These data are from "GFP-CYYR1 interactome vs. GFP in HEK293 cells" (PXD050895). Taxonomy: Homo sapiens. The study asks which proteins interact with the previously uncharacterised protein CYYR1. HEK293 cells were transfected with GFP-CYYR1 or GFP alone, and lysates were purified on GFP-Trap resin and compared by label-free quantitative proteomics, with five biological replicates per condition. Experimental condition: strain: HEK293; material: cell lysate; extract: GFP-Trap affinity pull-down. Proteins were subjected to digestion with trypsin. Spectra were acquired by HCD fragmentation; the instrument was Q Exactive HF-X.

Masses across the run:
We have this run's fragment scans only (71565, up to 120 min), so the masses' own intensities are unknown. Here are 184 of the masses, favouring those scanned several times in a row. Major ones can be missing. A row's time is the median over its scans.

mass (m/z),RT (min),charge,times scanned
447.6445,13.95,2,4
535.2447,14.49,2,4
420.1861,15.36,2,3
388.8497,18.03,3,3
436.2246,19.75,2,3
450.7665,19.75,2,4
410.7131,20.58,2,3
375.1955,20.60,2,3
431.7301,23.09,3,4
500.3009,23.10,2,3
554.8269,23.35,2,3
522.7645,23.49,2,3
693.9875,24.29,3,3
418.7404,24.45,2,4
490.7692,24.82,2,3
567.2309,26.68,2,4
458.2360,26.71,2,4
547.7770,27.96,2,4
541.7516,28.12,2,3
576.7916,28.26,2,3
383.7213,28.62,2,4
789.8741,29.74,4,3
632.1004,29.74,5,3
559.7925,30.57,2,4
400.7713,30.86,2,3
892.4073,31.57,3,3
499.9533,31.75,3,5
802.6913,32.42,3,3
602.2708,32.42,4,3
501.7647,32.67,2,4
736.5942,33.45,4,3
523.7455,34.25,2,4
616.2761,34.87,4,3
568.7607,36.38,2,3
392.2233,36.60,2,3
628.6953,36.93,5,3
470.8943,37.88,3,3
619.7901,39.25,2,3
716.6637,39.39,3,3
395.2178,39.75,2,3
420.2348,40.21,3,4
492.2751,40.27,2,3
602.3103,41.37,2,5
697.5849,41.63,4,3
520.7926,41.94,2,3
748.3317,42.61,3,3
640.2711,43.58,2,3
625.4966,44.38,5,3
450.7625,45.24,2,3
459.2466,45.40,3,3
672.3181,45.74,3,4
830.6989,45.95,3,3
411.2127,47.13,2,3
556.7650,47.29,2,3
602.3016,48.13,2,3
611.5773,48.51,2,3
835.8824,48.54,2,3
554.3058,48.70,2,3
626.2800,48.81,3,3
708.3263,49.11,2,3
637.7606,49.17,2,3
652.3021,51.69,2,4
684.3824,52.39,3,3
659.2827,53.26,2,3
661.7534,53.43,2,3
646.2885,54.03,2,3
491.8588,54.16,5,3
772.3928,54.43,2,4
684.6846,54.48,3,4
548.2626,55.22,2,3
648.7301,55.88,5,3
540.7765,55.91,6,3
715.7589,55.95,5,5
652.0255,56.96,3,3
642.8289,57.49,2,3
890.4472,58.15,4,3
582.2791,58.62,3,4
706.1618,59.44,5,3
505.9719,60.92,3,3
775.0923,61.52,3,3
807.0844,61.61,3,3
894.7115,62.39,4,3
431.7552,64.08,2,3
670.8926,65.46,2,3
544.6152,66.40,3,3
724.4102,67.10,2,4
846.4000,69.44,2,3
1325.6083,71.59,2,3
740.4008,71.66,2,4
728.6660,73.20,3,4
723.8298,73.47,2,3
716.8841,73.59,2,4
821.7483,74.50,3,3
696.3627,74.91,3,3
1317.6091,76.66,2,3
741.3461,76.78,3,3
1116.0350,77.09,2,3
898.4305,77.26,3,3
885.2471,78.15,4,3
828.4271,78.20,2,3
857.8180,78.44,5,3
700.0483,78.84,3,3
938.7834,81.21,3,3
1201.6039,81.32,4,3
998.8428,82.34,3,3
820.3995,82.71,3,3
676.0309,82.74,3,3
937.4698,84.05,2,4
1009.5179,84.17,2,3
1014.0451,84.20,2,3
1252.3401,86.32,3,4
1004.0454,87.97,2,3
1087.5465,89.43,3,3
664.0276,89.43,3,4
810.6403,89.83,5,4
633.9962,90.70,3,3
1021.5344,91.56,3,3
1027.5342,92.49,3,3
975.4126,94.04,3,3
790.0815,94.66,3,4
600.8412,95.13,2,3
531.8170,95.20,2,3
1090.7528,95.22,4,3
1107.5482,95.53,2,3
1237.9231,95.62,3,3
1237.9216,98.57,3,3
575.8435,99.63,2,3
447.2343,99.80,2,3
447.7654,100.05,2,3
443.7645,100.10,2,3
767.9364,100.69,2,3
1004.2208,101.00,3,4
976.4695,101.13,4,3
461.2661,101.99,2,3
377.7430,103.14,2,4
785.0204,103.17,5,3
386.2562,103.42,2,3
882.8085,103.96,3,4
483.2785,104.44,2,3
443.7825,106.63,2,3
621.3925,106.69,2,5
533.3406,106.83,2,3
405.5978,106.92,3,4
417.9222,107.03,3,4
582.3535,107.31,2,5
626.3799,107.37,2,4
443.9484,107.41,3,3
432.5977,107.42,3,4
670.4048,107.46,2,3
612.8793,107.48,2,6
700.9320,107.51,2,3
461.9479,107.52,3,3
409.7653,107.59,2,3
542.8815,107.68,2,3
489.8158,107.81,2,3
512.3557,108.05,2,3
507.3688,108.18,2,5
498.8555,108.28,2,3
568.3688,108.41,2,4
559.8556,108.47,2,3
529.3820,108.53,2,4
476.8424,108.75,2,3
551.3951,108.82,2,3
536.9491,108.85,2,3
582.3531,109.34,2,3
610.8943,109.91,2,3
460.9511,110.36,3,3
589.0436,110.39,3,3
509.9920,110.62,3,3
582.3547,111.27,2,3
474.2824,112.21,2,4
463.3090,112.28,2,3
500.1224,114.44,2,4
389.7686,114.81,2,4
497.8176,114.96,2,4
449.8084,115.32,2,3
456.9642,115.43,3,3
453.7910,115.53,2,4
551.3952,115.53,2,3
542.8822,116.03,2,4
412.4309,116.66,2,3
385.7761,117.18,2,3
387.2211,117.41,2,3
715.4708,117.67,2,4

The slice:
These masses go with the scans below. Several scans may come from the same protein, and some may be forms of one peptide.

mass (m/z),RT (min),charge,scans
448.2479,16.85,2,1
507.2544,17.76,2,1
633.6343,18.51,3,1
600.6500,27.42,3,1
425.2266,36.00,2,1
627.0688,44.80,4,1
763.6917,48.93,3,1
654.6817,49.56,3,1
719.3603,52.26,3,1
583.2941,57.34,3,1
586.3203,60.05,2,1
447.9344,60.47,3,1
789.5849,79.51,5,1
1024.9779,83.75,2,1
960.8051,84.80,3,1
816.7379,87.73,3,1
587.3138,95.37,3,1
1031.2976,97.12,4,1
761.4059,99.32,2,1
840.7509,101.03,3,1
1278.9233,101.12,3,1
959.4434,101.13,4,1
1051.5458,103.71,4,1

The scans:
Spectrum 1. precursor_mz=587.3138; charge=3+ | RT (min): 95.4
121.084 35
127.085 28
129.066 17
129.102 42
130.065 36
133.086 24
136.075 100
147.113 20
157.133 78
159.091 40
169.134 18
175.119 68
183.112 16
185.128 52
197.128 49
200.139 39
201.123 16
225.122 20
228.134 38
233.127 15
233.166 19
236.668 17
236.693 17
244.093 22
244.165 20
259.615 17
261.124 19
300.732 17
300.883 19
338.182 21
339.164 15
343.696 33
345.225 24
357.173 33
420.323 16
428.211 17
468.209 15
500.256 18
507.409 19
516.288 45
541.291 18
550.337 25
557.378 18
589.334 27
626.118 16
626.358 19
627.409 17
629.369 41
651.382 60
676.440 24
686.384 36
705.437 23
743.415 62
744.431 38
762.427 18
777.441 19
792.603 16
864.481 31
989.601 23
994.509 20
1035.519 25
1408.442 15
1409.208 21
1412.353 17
Best candidate: ALQDLLDFTGPPTFPK (secure, 99%)
Protein: MAP7 domain-containing protein 2 (MAP7D2, Q96T17)
What each peak is:
y(1)	147.11
y(2)	244.17
y(5)	589.33
y(6)	686.38
y(6)²⁺	343.70
y(7)	743.42
b(2)	185.13
b(4)	428.21
b(5)	541.29
y(1)-H2O	129.10
a(2)	157.13
internal-LQD	357.17

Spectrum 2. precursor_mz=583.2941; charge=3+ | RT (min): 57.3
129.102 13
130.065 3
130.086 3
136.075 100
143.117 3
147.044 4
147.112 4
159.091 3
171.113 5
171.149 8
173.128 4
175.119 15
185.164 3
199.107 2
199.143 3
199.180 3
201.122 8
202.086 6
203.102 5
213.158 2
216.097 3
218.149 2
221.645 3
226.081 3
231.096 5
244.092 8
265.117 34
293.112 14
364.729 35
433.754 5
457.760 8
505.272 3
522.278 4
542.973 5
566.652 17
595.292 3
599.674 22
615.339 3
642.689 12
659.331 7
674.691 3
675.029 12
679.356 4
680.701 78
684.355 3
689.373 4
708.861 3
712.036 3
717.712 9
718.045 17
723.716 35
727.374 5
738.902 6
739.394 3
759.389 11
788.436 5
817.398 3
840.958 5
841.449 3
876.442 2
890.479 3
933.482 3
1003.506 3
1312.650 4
Best candidate: TETVQEACERELALR (probable, 90%)
Protein: DNA fragmentation factor subunit alpha (DFFA, O00273)
What each peak is:
y(1)	175.12
y(11)²⁺	659.33
y(12)²⁺	708.86
y(13)²⁺	759.39
b(2)	231.10
a(2)	203.10

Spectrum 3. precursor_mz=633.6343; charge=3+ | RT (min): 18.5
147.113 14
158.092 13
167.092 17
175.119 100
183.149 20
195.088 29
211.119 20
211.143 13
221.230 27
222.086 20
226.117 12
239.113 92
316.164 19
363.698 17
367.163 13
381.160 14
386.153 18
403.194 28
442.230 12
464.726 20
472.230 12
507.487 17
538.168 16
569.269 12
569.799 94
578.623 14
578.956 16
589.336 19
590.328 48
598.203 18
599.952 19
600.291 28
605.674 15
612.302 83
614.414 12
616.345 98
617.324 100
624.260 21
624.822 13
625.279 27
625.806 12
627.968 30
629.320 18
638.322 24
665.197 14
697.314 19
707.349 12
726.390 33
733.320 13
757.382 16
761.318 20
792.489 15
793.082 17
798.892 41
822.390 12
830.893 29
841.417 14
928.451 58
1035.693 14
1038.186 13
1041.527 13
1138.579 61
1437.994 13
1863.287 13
Best candidate: THM(ox)THHPISDHEATLR (secure, 99%)
Protein: HLA class I histocompatibility antigen, A alpha chain (HLA-A, P04439) (or a close relative)
What each peak is:
y(1)	175.12
y(5)	589.34
y(6)	726.39
y(6)²⁺	363.70
y(7)	841.42
y(8)	928.45
y(8)²⁺	464.73
y(9)	1041.53
y(10)	1138.58
y(10)²⁺	569.80
y(11)²⁺	638.32
y(13)²⁺	757.38
y(14)²⁺	830.89
y(15)³⁺	599.95
b(2)	239.11
b(3)	386.15
b(5)	624.26
b(6)	761.32
b(6)²⁺	381.16
y(1)-NH3	158.09
y(11)-H2O²⁺	629.32
y(14)-CH4SO²⁺	798.89
y(14)-NH3²⁺	822.39
b(6)-CH4SO	697.31
a(2)	211.12
a(6)	733.32
parent-CH4SO³⁺	612.30
parent-NH3³⁺	627.97
internal-PI-CO	183.15
internal-PI	211.14
y(15)³⁺ iso1	600.29

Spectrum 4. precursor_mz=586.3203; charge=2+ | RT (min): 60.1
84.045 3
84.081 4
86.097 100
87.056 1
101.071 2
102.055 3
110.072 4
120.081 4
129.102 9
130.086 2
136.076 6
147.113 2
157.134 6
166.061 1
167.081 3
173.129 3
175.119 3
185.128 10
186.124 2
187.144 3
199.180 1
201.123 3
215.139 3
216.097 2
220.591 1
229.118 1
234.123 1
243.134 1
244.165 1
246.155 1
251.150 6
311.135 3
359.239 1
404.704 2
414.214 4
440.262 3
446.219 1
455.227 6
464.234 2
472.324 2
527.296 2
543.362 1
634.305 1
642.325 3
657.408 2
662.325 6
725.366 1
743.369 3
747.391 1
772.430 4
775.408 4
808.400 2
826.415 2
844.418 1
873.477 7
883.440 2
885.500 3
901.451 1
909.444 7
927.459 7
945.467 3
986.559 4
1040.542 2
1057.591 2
Best candidate: no confident match
Part of the spectrum fits: IALTDNALIAR [z=2] - y(1) 175.12, b(2) 185.13, y(2) 246.16, y(3) 359.24, y(4) 472.32, y(5) 543.36, y(6) 657.41, y(7) 772.43, y(8) 873.48, y(9) 986.56

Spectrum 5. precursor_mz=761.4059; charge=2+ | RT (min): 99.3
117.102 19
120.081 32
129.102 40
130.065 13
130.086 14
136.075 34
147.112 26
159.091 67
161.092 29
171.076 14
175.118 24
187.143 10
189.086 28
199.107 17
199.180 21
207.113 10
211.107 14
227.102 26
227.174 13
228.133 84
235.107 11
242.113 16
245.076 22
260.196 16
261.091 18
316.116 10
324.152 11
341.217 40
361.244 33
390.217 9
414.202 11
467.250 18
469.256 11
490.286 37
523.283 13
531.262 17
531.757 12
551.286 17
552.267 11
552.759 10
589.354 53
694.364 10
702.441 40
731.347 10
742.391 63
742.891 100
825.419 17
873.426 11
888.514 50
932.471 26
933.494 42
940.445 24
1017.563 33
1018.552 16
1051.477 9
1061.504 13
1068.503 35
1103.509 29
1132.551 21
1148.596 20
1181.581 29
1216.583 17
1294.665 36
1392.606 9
Best candidate: VQLLQDLQDFFR (secure, 99%)
Protein: SLIT-ROBO Rho GTPase-activating protein 2 (SRGAP2, O75044) (or a close relative)
What each peak is:
y(1)	175.12
y(3)	469.26
y(6)	825.42
y(7)	940.45
y(8)	1068.50
y(9)	1181.58
y(10)	1294.67
b(2)	228.13
b(3)	341.22
y(8)-NH3	1051.48
b(2)-NH3	211.11
immonium F	120.08
Probably mixed in: TSATKGTGLDEAMEWLVETLK [z=3] - y(1) 147.11, b(2) 189.09, y(2) 260.20, y(3) 361.24, y(4) 490.29, y(5) 589.35, y(7) 888.51, b(11) 1061.50, y(9) 1148.60

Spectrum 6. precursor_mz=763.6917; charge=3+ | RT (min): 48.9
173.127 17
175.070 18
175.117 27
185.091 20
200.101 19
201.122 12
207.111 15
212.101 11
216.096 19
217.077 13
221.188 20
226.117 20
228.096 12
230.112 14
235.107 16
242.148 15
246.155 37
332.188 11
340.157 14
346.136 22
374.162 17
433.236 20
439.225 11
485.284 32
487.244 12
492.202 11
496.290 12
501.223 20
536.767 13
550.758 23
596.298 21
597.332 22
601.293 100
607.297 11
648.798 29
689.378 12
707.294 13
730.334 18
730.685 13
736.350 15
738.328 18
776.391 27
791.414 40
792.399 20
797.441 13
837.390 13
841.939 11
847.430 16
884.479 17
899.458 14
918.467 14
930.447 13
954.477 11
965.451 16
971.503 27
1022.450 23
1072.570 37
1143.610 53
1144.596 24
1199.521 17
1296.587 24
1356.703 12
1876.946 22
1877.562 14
Best candidate: SSAQLQTNYPSSDNSLYTNAK (probable, 90%)
Protein: Protein max (MAX, P61244)
What each peak is:
y(3)	332.19
y(4)	433.24
y(5)	596.30
y(11)	1199.52
y(12)	1296.59
y(12)²⁺	648.80
y(13)²⁺	730.33
b(2)	175.07
b(4)	374.16
b(5)	487.24
y(2)-NH3	201.12
b(3)-H2O	228.10
Probably mixed in: FSEQGGTPQNVATSSSLTAHLR [z=3] - y(1) 175.12, b(4) 492.20, y(4) 496.29, b(7) 707.29, y(8) 884.48, y(13) 1356.70

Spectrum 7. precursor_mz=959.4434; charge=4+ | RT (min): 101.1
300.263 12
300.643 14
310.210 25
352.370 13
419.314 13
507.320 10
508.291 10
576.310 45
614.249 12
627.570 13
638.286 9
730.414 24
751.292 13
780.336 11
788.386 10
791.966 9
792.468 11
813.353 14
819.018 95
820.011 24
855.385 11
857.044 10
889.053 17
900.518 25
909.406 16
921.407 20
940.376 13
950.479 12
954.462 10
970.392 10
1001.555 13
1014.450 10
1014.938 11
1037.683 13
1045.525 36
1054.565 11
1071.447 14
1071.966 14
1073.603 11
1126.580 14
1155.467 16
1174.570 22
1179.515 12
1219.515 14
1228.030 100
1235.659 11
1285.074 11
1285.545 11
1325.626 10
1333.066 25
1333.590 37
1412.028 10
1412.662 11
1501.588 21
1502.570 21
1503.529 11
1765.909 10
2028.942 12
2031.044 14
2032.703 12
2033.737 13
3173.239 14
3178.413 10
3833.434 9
Best candidate: FHNQQDAENAFQEFVESQSTDFYATGINQLISR (uncertain, 60%)
Protein: Histone-lysine N-methyltransferase SETMAR (SETMAR, Q53H47), if the peptide is right
What each peak is:
y(6)	730.41
y(8)	900.52
y(9)	1001.56
y(11)	1235.66
b(8)	970.39
b(10)	1155.47
b(13)²⁺	780.34

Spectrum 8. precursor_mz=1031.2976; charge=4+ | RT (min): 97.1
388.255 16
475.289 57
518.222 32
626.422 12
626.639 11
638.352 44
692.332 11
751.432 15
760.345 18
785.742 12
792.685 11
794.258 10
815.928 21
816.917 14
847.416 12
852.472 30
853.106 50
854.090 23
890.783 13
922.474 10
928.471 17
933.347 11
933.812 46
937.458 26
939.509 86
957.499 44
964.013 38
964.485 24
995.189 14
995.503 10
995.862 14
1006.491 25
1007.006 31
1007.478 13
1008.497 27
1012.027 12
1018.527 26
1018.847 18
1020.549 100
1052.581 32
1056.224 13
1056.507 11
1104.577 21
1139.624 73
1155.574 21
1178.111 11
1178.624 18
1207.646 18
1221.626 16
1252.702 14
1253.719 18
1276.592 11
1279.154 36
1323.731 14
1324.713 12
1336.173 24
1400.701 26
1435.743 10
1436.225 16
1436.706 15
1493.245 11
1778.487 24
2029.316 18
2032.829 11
Best candidate: KLQEELERLHAGPEPQALPAFSDLEALSLSTLYSLQK (secure, 99%)
Protein: RING finger protein unkempt homolog (UNK, Q9C0B0)
What each peak is:
y(3)	388.26
y(4)	475.29
y(5)	638.35
y(6)	751.43
y(7)	852.47
y(8)	939.51
y(9)	1052.58
y(11)	1252.70
y(12)	1323.73
b(9)	1139.62
b(14)²⁺	815.93
b(16)²⁺	928.47
b(17)²⁺	964.01
b(18)²⁺	1020.55
b(20)²⁺	1104.58
b(21)²⁺	1178.11
b(21)³⁺	785.74
b(22)²⁺	1221.63
b(23)²⁺	1279.15
b(23)³⁺	853.11
b(25)³⁺	933.81
b(26)²⁺	1435.74
b(26)³⁺	957.50
b(27)³⁺	995.19
y(8)-NH3	922.47
b(18)-NH3²⁺	1012.03
internal-PAFSD	518.22

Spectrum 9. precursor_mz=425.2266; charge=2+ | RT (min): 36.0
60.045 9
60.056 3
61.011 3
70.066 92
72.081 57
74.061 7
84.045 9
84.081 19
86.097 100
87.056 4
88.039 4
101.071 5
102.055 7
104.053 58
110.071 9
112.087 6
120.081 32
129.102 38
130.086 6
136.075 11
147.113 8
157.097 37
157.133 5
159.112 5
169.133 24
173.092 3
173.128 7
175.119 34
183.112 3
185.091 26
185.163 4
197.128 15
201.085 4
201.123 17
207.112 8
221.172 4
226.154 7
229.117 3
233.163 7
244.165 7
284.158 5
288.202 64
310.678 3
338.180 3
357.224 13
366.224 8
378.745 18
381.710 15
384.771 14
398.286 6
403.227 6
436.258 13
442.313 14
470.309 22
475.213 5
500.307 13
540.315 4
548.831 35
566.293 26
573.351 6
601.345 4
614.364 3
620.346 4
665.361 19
Best candidate: SPVYDIR (secure, 99%)
Protein: RING finger protein unkempt homolog (UNK, Q9C0B0)
What each peak is:
y(1)	175.12
y(2)	288.20
y(3)	403.23
y(4)	566.29
y(5)	665.36
y(6)²⁺	381.71
b(2)	185.09
b(3)	284.16
a(1)	60.05
a(2)	157.10
internal-PV-CO	169.13
internal-PV	197.13
internal-DI-CO	201.12
internal-DI	229.12
immonium P	70.07
immonium V	72.08
immonium L/I	86.10
immonium D	88.04
immonium R-NH3	112.09
immonium Y	136.08

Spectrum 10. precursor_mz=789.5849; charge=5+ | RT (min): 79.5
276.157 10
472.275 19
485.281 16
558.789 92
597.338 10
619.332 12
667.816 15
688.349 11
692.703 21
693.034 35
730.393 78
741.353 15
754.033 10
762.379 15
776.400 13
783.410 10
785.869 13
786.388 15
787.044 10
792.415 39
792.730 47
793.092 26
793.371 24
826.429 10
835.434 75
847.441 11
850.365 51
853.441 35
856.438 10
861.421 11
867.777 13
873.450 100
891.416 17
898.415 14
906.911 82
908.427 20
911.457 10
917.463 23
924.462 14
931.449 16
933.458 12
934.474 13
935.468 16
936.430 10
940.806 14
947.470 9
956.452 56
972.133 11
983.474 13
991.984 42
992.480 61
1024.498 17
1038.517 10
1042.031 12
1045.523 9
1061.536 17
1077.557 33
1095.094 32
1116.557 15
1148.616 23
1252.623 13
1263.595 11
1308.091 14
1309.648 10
Best candidate: TLNSSAASQHPEYLVSPDPEHLEPIDPKELLEECR (uncertain, 60%)
Protein: Nocturnin (NOCT, Q9UK39), if the peptide is right
What each peak is:
y(6)	762.38
y(7)	891.42
y(9)	1116.56
y(9)²⁺	558.79
y(22)³⁺	853.44
b(14)-H2O²⁺	741.35

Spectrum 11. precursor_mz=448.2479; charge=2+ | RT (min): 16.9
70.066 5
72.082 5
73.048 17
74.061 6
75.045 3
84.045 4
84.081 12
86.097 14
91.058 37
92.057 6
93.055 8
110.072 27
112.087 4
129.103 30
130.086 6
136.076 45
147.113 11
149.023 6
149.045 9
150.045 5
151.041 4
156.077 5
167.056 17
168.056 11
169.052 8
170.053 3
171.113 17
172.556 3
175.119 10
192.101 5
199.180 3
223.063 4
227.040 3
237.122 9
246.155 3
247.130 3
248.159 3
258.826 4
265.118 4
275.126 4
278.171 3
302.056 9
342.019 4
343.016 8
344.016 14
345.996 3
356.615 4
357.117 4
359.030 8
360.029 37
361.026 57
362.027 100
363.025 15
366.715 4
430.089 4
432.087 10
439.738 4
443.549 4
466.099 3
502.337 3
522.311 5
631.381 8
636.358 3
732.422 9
Best candidate: YTENKLK (probable, 90%)
Protein: SLIT-ROBO Rho GTPase-activating protein 2 (SRGAP2, O75044) (or a close relative)
What each peak is:
y(1)	147.11
y(4)	502.34
y(5)	631.38
y(6)	732.42
y(6)²⁺	366.72
b(2)	265.12
y(1)-H2O	129.10
y(1)-NH3	130.09
a(2)	237.12
parent-NH3²⁺	439.74
immonium T	74.06
immonium E-H2O	84.05
immonium K-NH3	84.08
immonium L/I	86.10
immonium Y	136.08

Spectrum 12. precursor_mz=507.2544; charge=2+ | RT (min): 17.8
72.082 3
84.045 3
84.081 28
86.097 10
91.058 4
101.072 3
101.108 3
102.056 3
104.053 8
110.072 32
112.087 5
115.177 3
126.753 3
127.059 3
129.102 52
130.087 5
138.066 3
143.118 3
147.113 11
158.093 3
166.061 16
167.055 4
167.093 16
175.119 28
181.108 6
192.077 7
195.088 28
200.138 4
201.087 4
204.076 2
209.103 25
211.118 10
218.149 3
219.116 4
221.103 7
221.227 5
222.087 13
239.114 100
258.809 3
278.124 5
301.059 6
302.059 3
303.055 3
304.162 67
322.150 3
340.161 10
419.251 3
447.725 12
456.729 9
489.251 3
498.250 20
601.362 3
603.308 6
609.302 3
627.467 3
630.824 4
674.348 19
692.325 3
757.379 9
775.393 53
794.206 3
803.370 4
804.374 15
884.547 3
Best candidate: THTAAIDER (secure, 99%)
Protein: Serine/threonine-protein kinase Nek9 (NEK9, Q8TD19)
What each peak is:
y(1)	175.12
y(2)	304.16
y(5)	603.31
y(6)	674.35
y(7)	775.39
y(8)²⁺	456.73
b(2)	239.11
b(3)	340.16
y(1)-NH3	158.09
y(7)-H2O	757.38
y(8)-H2O²⁺	447.73
b(2)-H2O	221.10
b(3)-H2O	322.15
a(2)	211.12
parent-H2O²⁺	498.25
immonium E-H2O	84.05
immonium L/I	86.10
immonium E	102.06
immonium H	110.07
immonium R-NH3	112.09

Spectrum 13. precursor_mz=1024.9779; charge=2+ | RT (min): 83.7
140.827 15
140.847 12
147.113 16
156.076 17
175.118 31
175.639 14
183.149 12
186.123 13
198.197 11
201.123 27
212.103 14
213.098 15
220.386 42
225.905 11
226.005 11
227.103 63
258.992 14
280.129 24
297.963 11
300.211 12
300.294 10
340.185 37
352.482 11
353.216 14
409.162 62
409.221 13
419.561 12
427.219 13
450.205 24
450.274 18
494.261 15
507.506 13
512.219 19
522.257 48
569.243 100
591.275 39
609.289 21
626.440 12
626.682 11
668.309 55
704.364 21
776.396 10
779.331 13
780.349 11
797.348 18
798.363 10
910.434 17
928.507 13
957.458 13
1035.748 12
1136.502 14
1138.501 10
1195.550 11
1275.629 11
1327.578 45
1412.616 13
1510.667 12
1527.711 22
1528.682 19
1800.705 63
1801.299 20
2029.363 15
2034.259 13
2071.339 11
Best candidate: (pyro)-QAPELSLSSQDLEVGGNQGH (secure, 99%)
Protein: a variant or close relative of DNA fragmentation factor subunit alpha (DFFA, O00273)
What each peak is:
y(1)	156.08
y(2)	213.10
y(5)	512.22
y(6)	569.24
y(7)	668.31
y(8)	797.35
y(9)	910.43
y(13)	1327.58
y(15)	1527.71
b(3)	280.13
b(5)	522.26
b(6)	609.29
y(8)-H2O	779.33
y(11)-NH3	1136.50
y(15)-NH3	1510.67
b(6)-H2O	591.28
b(7)-H2O	704.36
a(5)	494.26
internal-PEL	340.19
internal-PELS	427.22

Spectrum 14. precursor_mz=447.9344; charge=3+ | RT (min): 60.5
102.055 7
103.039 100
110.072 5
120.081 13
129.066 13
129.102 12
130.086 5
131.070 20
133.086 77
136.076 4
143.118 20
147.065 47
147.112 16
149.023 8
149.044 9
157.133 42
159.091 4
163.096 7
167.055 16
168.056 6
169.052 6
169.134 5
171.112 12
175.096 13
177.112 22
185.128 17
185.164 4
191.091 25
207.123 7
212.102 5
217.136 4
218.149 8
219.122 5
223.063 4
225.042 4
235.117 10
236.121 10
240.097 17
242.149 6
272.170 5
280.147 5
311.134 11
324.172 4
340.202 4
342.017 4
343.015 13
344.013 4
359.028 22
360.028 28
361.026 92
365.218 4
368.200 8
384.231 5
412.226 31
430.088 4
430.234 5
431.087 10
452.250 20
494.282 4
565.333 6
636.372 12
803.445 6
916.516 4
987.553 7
Best candidate: ALAVALNWDIKK (probable, 90%)
Protein: DNA fragmentation factor subunit alpha (DFFA, O00273)
What each peak is:
y(1)	147.11
y(6)	803.45
y(7)	916.52
y(8)	987.55
y(8)²⁺	494.28
b(2)	185.13
y(1)-H2O	129.10
y(1)-NH3	130.09
b(7)-NH3	636.37
a(2)	157.13
immonium W	159.09

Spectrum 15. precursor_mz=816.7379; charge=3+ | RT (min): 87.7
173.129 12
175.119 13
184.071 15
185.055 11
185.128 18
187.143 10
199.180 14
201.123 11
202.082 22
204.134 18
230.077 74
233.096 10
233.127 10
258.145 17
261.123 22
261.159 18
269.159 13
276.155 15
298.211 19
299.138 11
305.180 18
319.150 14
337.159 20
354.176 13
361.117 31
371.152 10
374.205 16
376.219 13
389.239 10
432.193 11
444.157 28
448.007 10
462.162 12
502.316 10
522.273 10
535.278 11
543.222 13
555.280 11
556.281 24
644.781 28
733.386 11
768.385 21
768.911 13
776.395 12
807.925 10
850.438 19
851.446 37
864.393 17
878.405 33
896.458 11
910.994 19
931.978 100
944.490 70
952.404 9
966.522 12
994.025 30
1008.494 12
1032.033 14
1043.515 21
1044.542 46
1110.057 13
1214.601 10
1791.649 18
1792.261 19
Best candidate: NDMTVWSEEVEIEREVLLEK (probable, 90%)
Protein: Cobalamin trafficking protein CblD (MMADHC, Q9H3L0)
What each peak is:
y(2)	276.16
y(3)	389.24
y(4)	502.32
y(13)²⁺	807.93
y(14)²⁺	851.45
y(15)²⁺	944.49
y(16)²⁺	994.03
y(17)²⁺	1044.54
y(18)²⁺	1110.06
b(2)	230.08
b(3)	361.12
b(4)	462.16
y(2)-H2O	258.15
b(4)-H2O	444.16
b(5)-H2O	543.22
a(2)	202.08

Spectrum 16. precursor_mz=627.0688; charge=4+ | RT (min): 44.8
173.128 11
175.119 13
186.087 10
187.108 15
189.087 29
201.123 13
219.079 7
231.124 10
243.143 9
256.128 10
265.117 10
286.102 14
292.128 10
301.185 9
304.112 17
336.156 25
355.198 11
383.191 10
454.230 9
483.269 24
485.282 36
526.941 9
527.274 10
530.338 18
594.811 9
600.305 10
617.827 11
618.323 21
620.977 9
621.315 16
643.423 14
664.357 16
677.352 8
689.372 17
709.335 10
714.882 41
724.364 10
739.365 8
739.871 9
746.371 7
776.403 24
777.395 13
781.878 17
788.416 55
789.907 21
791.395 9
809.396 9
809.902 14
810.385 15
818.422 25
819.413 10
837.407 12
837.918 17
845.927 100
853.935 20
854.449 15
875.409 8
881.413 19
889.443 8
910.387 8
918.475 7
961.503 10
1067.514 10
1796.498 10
Best candidate: EGTLAQQAAGPQGEEALEKHVVDK (probable, 90%)
Protein: MAP7 domain-containing protein 2 (MAP7D2, Q96T17)
What each peak is:
y(12)²⁺	677.35
y(14)²⁺	789.91
y(14)³⁺	526.94
y(15)²⁺	818.42
y(16)²⁺	853.94
y(17)²⁺	889.44
y(23)⁴⁺	594.81
b(6)	600.31
y(15)-NH3²⁺	809.90
b(4)-H2O	383.19
b(5)-H2O	454.23
y(14)³⁺ iso1	527.27

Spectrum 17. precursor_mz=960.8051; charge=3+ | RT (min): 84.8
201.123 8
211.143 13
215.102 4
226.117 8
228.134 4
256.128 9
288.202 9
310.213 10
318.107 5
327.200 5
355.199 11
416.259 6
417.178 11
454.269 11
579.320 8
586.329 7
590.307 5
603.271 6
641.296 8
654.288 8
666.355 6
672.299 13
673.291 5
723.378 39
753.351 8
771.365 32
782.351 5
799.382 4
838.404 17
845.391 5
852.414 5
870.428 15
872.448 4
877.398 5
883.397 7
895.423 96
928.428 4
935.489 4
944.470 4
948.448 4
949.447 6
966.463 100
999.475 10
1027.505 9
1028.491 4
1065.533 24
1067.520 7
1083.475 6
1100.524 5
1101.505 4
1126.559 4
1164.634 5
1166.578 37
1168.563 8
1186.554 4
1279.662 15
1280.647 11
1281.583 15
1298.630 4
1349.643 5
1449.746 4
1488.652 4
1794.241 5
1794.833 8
Best candidate: no peptide assigned

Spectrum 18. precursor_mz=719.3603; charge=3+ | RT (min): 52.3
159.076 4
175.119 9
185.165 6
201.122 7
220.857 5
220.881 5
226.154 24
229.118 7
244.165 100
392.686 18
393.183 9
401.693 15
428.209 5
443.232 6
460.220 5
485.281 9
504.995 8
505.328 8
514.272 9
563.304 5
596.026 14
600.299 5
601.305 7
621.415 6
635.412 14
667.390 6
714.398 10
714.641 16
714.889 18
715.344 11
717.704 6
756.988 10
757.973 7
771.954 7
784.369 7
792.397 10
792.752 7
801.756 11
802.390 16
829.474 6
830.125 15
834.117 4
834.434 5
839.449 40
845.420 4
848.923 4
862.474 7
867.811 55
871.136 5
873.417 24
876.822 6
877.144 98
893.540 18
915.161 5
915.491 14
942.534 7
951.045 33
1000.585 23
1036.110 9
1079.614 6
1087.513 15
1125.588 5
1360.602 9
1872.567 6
Best candidate: AMKELAEEEPHLVEQFQK (uncertain, 60%)
Protein: Peroxisomal biogenesis factor 19 (PEX19, P40855), if the peptide is right
What each peak is:
y(9)	1125.59
y(9)²⁺	563.30
y(13)²⁺	792.40
y(14)²⁺	848.92
b(4)	460.22

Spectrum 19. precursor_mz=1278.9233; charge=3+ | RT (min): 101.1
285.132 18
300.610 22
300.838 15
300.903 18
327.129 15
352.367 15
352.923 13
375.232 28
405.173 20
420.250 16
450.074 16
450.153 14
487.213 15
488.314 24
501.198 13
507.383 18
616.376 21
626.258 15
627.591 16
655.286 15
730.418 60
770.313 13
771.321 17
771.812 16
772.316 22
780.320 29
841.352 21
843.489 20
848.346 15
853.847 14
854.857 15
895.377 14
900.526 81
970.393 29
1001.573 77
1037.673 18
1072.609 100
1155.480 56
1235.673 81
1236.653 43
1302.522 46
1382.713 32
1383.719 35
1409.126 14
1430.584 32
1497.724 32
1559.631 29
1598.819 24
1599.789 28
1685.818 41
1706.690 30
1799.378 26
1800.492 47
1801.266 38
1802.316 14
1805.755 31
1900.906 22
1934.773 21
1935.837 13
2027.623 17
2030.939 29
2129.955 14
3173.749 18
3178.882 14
Best candidate: FHNQQDAENAFQEFVESQSTDFYATGINQLISR (secure, 99%)
Protein: Histone-lysine N-methyltransferase SETMAR (SETMAR, Q53H47)
What each peak is:
y(3)	375.23
y(4)	488.31
y(5)	616.38
y(6)	730.42
y(7)	843.49
y(8)	900.53
y(9)	1001.57
y(10)	1072.61
y(11)	1235.67
y(12)	1382.71
y(14)	1598.82
y(15)	1685.82
y(17)	1900.91
y(26)²⁺	1497.72
b(2)	285.13
b(5)	655.29
b(6)	770.31
b(7)	841.35
b(8)	970.39
b(10)	1155.48
b(11)	1302.52
b(12)	1430.58
b(13)	1559.63
b(13)²⁺	780.32
b(14)	1706.69
b(14)²⁺	853.85
b(15)	1805.76
b(16)	1934.77
b(13)-H2O²⁺	771.32
b(13)-NH3²⁺	771.81
internal-FQE	405.17
b(13)-NH3²⁺ iso1	772.32
y(12) iso1	1383.72

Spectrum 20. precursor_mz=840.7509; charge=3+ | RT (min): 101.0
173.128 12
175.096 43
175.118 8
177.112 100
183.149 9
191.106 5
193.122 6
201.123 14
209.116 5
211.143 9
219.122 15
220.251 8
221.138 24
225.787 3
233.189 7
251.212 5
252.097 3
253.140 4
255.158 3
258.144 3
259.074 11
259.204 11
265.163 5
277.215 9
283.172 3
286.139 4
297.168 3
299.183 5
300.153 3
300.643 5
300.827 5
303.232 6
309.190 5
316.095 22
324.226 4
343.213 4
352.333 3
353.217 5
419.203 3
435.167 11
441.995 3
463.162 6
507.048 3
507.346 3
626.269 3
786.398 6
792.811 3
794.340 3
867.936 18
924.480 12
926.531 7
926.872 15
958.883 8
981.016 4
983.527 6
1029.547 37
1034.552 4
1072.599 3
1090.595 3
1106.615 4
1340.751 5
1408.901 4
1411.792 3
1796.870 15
Best candidate: (pyro)-QM(ox)GFPLIYVEAEQVEDDRLLR (probable, 90%)
Protein: Puromycin-sensitive aminopeptidase (NPEPPS, P55786)
What each peak is:
y(1)	175.12
y(14)²⁺	867.94
y(15)²⁺	924.48
y(16)²⁺	981.02
y(17)²⁺	1029.55
b(2)	259.07
b(3)	316.10
b(4)	463.16
b(7)	786.40
b(3)-CH4SO	252.10
a(4)	435.17
internal-VEA	300.15
internal-PLI	324.23

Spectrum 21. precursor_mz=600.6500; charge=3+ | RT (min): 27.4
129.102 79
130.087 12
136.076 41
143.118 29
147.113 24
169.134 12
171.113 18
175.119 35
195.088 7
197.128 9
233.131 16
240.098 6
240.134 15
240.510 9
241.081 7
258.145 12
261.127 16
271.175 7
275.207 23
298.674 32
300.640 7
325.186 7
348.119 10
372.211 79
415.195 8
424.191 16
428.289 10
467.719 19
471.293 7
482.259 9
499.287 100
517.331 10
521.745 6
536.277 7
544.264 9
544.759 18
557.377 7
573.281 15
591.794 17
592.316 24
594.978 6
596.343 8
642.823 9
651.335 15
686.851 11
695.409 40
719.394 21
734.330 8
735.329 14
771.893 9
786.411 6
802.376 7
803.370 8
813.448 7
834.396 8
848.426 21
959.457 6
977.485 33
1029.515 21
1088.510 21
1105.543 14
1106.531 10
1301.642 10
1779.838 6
Best candidate: KEAVAPVQEESDLEKK (secure, 99%)
Protein: Cytoplasmic dynein 1 intermediate chain 2 (DYNC1I2, Q13409)
What each peak is:
y(1)	147.11
y(2)	275.21
y(4)	517.33
y(6)	719.39
y(7)	848.43
y(8)	977.49
y(9)	1105.54
y(11)	1301.64
y(11)²⁺	651.34
y(12)²⁺	686.85
y(14)²⁺	771.89
b(2)	258.15
b(5)	499.29
b(6)	596.34
b(6)²⁺	298.67
b(7)	695.41
y(1)-H2O	129.10
y(1)-NH3	130.09
y(8)-H2O	959.46
y(9)-NH3	1088.51
y(9)-H2O²⁺	544.26
y(9)-NH3²⁺	544.76
y(11)-NH3²⁺	642.82
b(2)-H2O	240.13
b(5)-NH3	482.26
a(5)	471.29
parent-NH3³⁺	594.98
internal-AV-CO	143.12
internal-PV-CO	169.13
internal-AV	171.11
internal-PV	197.13
internal-PVQ	325.19

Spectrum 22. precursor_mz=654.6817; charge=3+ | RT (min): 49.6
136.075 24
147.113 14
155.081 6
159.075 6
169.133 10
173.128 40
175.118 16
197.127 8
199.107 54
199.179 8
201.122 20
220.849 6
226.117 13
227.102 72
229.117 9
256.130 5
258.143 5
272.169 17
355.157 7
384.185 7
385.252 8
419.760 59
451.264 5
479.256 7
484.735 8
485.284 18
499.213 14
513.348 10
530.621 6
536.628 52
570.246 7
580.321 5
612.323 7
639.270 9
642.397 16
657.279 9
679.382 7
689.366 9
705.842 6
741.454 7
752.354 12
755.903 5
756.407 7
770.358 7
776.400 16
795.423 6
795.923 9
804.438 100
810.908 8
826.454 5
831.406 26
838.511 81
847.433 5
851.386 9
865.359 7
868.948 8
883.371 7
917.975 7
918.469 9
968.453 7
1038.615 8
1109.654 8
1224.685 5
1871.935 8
Best candidate: GAPEPGTQDASIPVEKLPR (secure, 99%)
Protein: Isoform 2 of NAD-dependent protein deacylase sirtuin-5, mitochondrial (SIRT5, Q9NXA8-2) (or a close relative)
What each peak is:
y(1)	175.12
y(2)	272.17
y(3)	385.25
y(4)	513.35
y(5)	642.40
y(6)	741.45
y(7)	838.51
y(7)²⁺	419.76
y(9)	1038.62
y(10)	1109.65
y(11)	1224.69
y(14)²⁺	755.90
y(15)²⁺	804.44
y(16)²⁺	868.95
b(3)	226.12
b(4)	355.16
y(15)-H2O²⁺	795.42
y(15)-NH3²⁺	795.92
internal-PGTQ	384.19
internal-PGTQD	499.21
internal-PGTQDA	570.25
y(14)²⁺ iso1	756.41

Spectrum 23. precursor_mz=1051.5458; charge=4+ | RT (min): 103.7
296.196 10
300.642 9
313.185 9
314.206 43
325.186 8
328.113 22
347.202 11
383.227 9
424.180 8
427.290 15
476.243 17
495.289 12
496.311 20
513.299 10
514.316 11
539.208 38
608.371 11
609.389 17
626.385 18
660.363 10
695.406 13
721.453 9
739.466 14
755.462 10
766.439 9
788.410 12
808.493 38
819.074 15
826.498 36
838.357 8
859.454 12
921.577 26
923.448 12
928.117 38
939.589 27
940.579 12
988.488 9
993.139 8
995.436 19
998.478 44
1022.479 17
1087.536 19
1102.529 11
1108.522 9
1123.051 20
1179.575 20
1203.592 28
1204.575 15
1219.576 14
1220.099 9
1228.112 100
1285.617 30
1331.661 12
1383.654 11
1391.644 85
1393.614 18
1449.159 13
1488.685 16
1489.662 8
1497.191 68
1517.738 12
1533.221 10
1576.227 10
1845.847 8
Best candidate: TVLLSIQALLSAPNPDDPLANDVAEQWKTNEAQAIETAR (secure, 99%)
Protein: Ubiquitin-conjugating enzyme E2 N (UBE2N, P61088)
What each peak is:
y(3)	347.20
y(4)	476.24
y(6)	660.36
y(7)	788.41
y(8)	859.45
y(9)	988.49
y(10)	1102.53
y(11)	1203.59
y(12)	1331.66
y(13)	1517.74
y(16)²⁺	923.45
y(19)²⁺	1087.54
y(20)²⁺	1123.05
y(21)²⁺	1179.58
y(22)²⁺	1228.11
y(22)³⁺	819.07
y(23)²⁺	1285.62
y(25)²⁺	1391.64
y(25)³⁺	928.12
y(27)²⁺	1497.19
y(27)³⁺	998.48
y(29)²⁺	1576.23
b(3)	314.21
b(4)	427.29
b(5)	514.32
b(7)	755.46
b(8)	826.50
b(9)	939.59
y(22)-NH3²⁺	1219.58
y(27)-NH3²⁺	1488.69
b(3)-H2O	296.20
b(5)-H2O	496.31
b(6)-H2O	609.39
b(8)-H2O	808.49
b(9)-H2O	921.58
internal-IQA	313.19
internal-PDD	328.11
internal-PNPD	424.18
internal-PNPDD	539.21

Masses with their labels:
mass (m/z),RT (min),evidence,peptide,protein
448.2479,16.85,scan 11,YTENKLK,SRGAP2 (or a close relative)
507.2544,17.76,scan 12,THTAAIDER,NEK9
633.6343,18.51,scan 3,THM(ox)THHPISDHEATLR,HLA-A (or a close relative)
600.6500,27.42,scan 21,KEAVAPVQEESDLEKK,DYNC1I2
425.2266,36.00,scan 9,SPVYDIR,UNK
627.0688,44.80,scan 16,EGTLAQQAAGPQGEEALEKHVVDK,MAP7D2
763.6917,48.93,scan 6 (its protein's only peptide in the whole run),SSAQLQTNYPSSDNSLYTNAK,MAX (rests on one peptide)
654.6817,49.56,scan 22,GAPEPGTQDASIPVEKLPR,SIRT5 (or a close relative)
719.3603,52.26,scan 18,AMKELAEEEPHLVEQFQK (uncertain),"PEX19, if the peptide is right"
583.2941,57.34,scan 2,TETVQEACERELALR,DFFA
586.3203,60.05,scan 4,no label,-
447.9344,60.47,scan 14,ALAVALNWDIKK,DFFA
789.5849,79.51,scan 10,TLNSSAASQHPEYLVSPDPEHLEPIDPKELLEECR (uncertain),"NOCT, if the peptide is right"
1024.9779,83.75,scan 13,(pyro)-QAPELSLSSQDLEVGGNQGH,a variant or close relative of DFFA
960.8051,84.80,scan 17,no label,-
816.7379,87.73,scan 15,NDMTVWSEEVEIEREVLLEK,MMADHC
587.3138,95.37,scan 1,ALQDLLDFTGPPTFPK,MAP7D2
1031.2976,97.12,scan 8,KLQEELERLHAGPEPQALPAFSDLEALSLSTLYSLQK,UNK
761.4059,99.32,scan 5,VQLLQDLQDFFR,SRGAP2 (or a close relative)
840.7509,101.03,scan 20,(pyro)-QM(ox)GFPLIYVEAEQVEDDRLLR,NPEPPS
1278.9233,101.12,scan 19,FHNQQDAENAFQEFVESQSTDFYATGINQLISR,SETMAR
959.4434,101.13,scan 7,FHNQQDAENAFQEFVESQSTDFYATGINQLISR (uncertain),"SETMAR, if the peptide is right"
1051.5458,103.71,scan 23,TVLLSIQALLSAPNPDDPLANDVAEQWKTNEAQAIETAR,UBE2N

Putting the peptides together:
- Scans 1 and 16: 2 peptides of MAP7 domain-containing protein 2 (MAP7D2, Q96T17). These scans cover residues 344-367 and 685-700 of its 732 residues.
- Scans 2, 13 and 14: 3 peptides of DNA fragmentation factor subunit alpha (DFFA, O00273) or of its close relatives.
- Scans 5 and 11: 2 peptides of SLIT-ROBO Rho GTPase-activating protein 2 (SRGAP2, O75044). These scans cover residues 43-54 and 239-245 of its 1071 residues. Each could also come from a close relative.
- Scans 8 and 9: 2 peptides of RING finger protein unkempt homolog (UNK, Q9C0B0). These scans cover residues 158-164 and 712-748 of its 810 residues.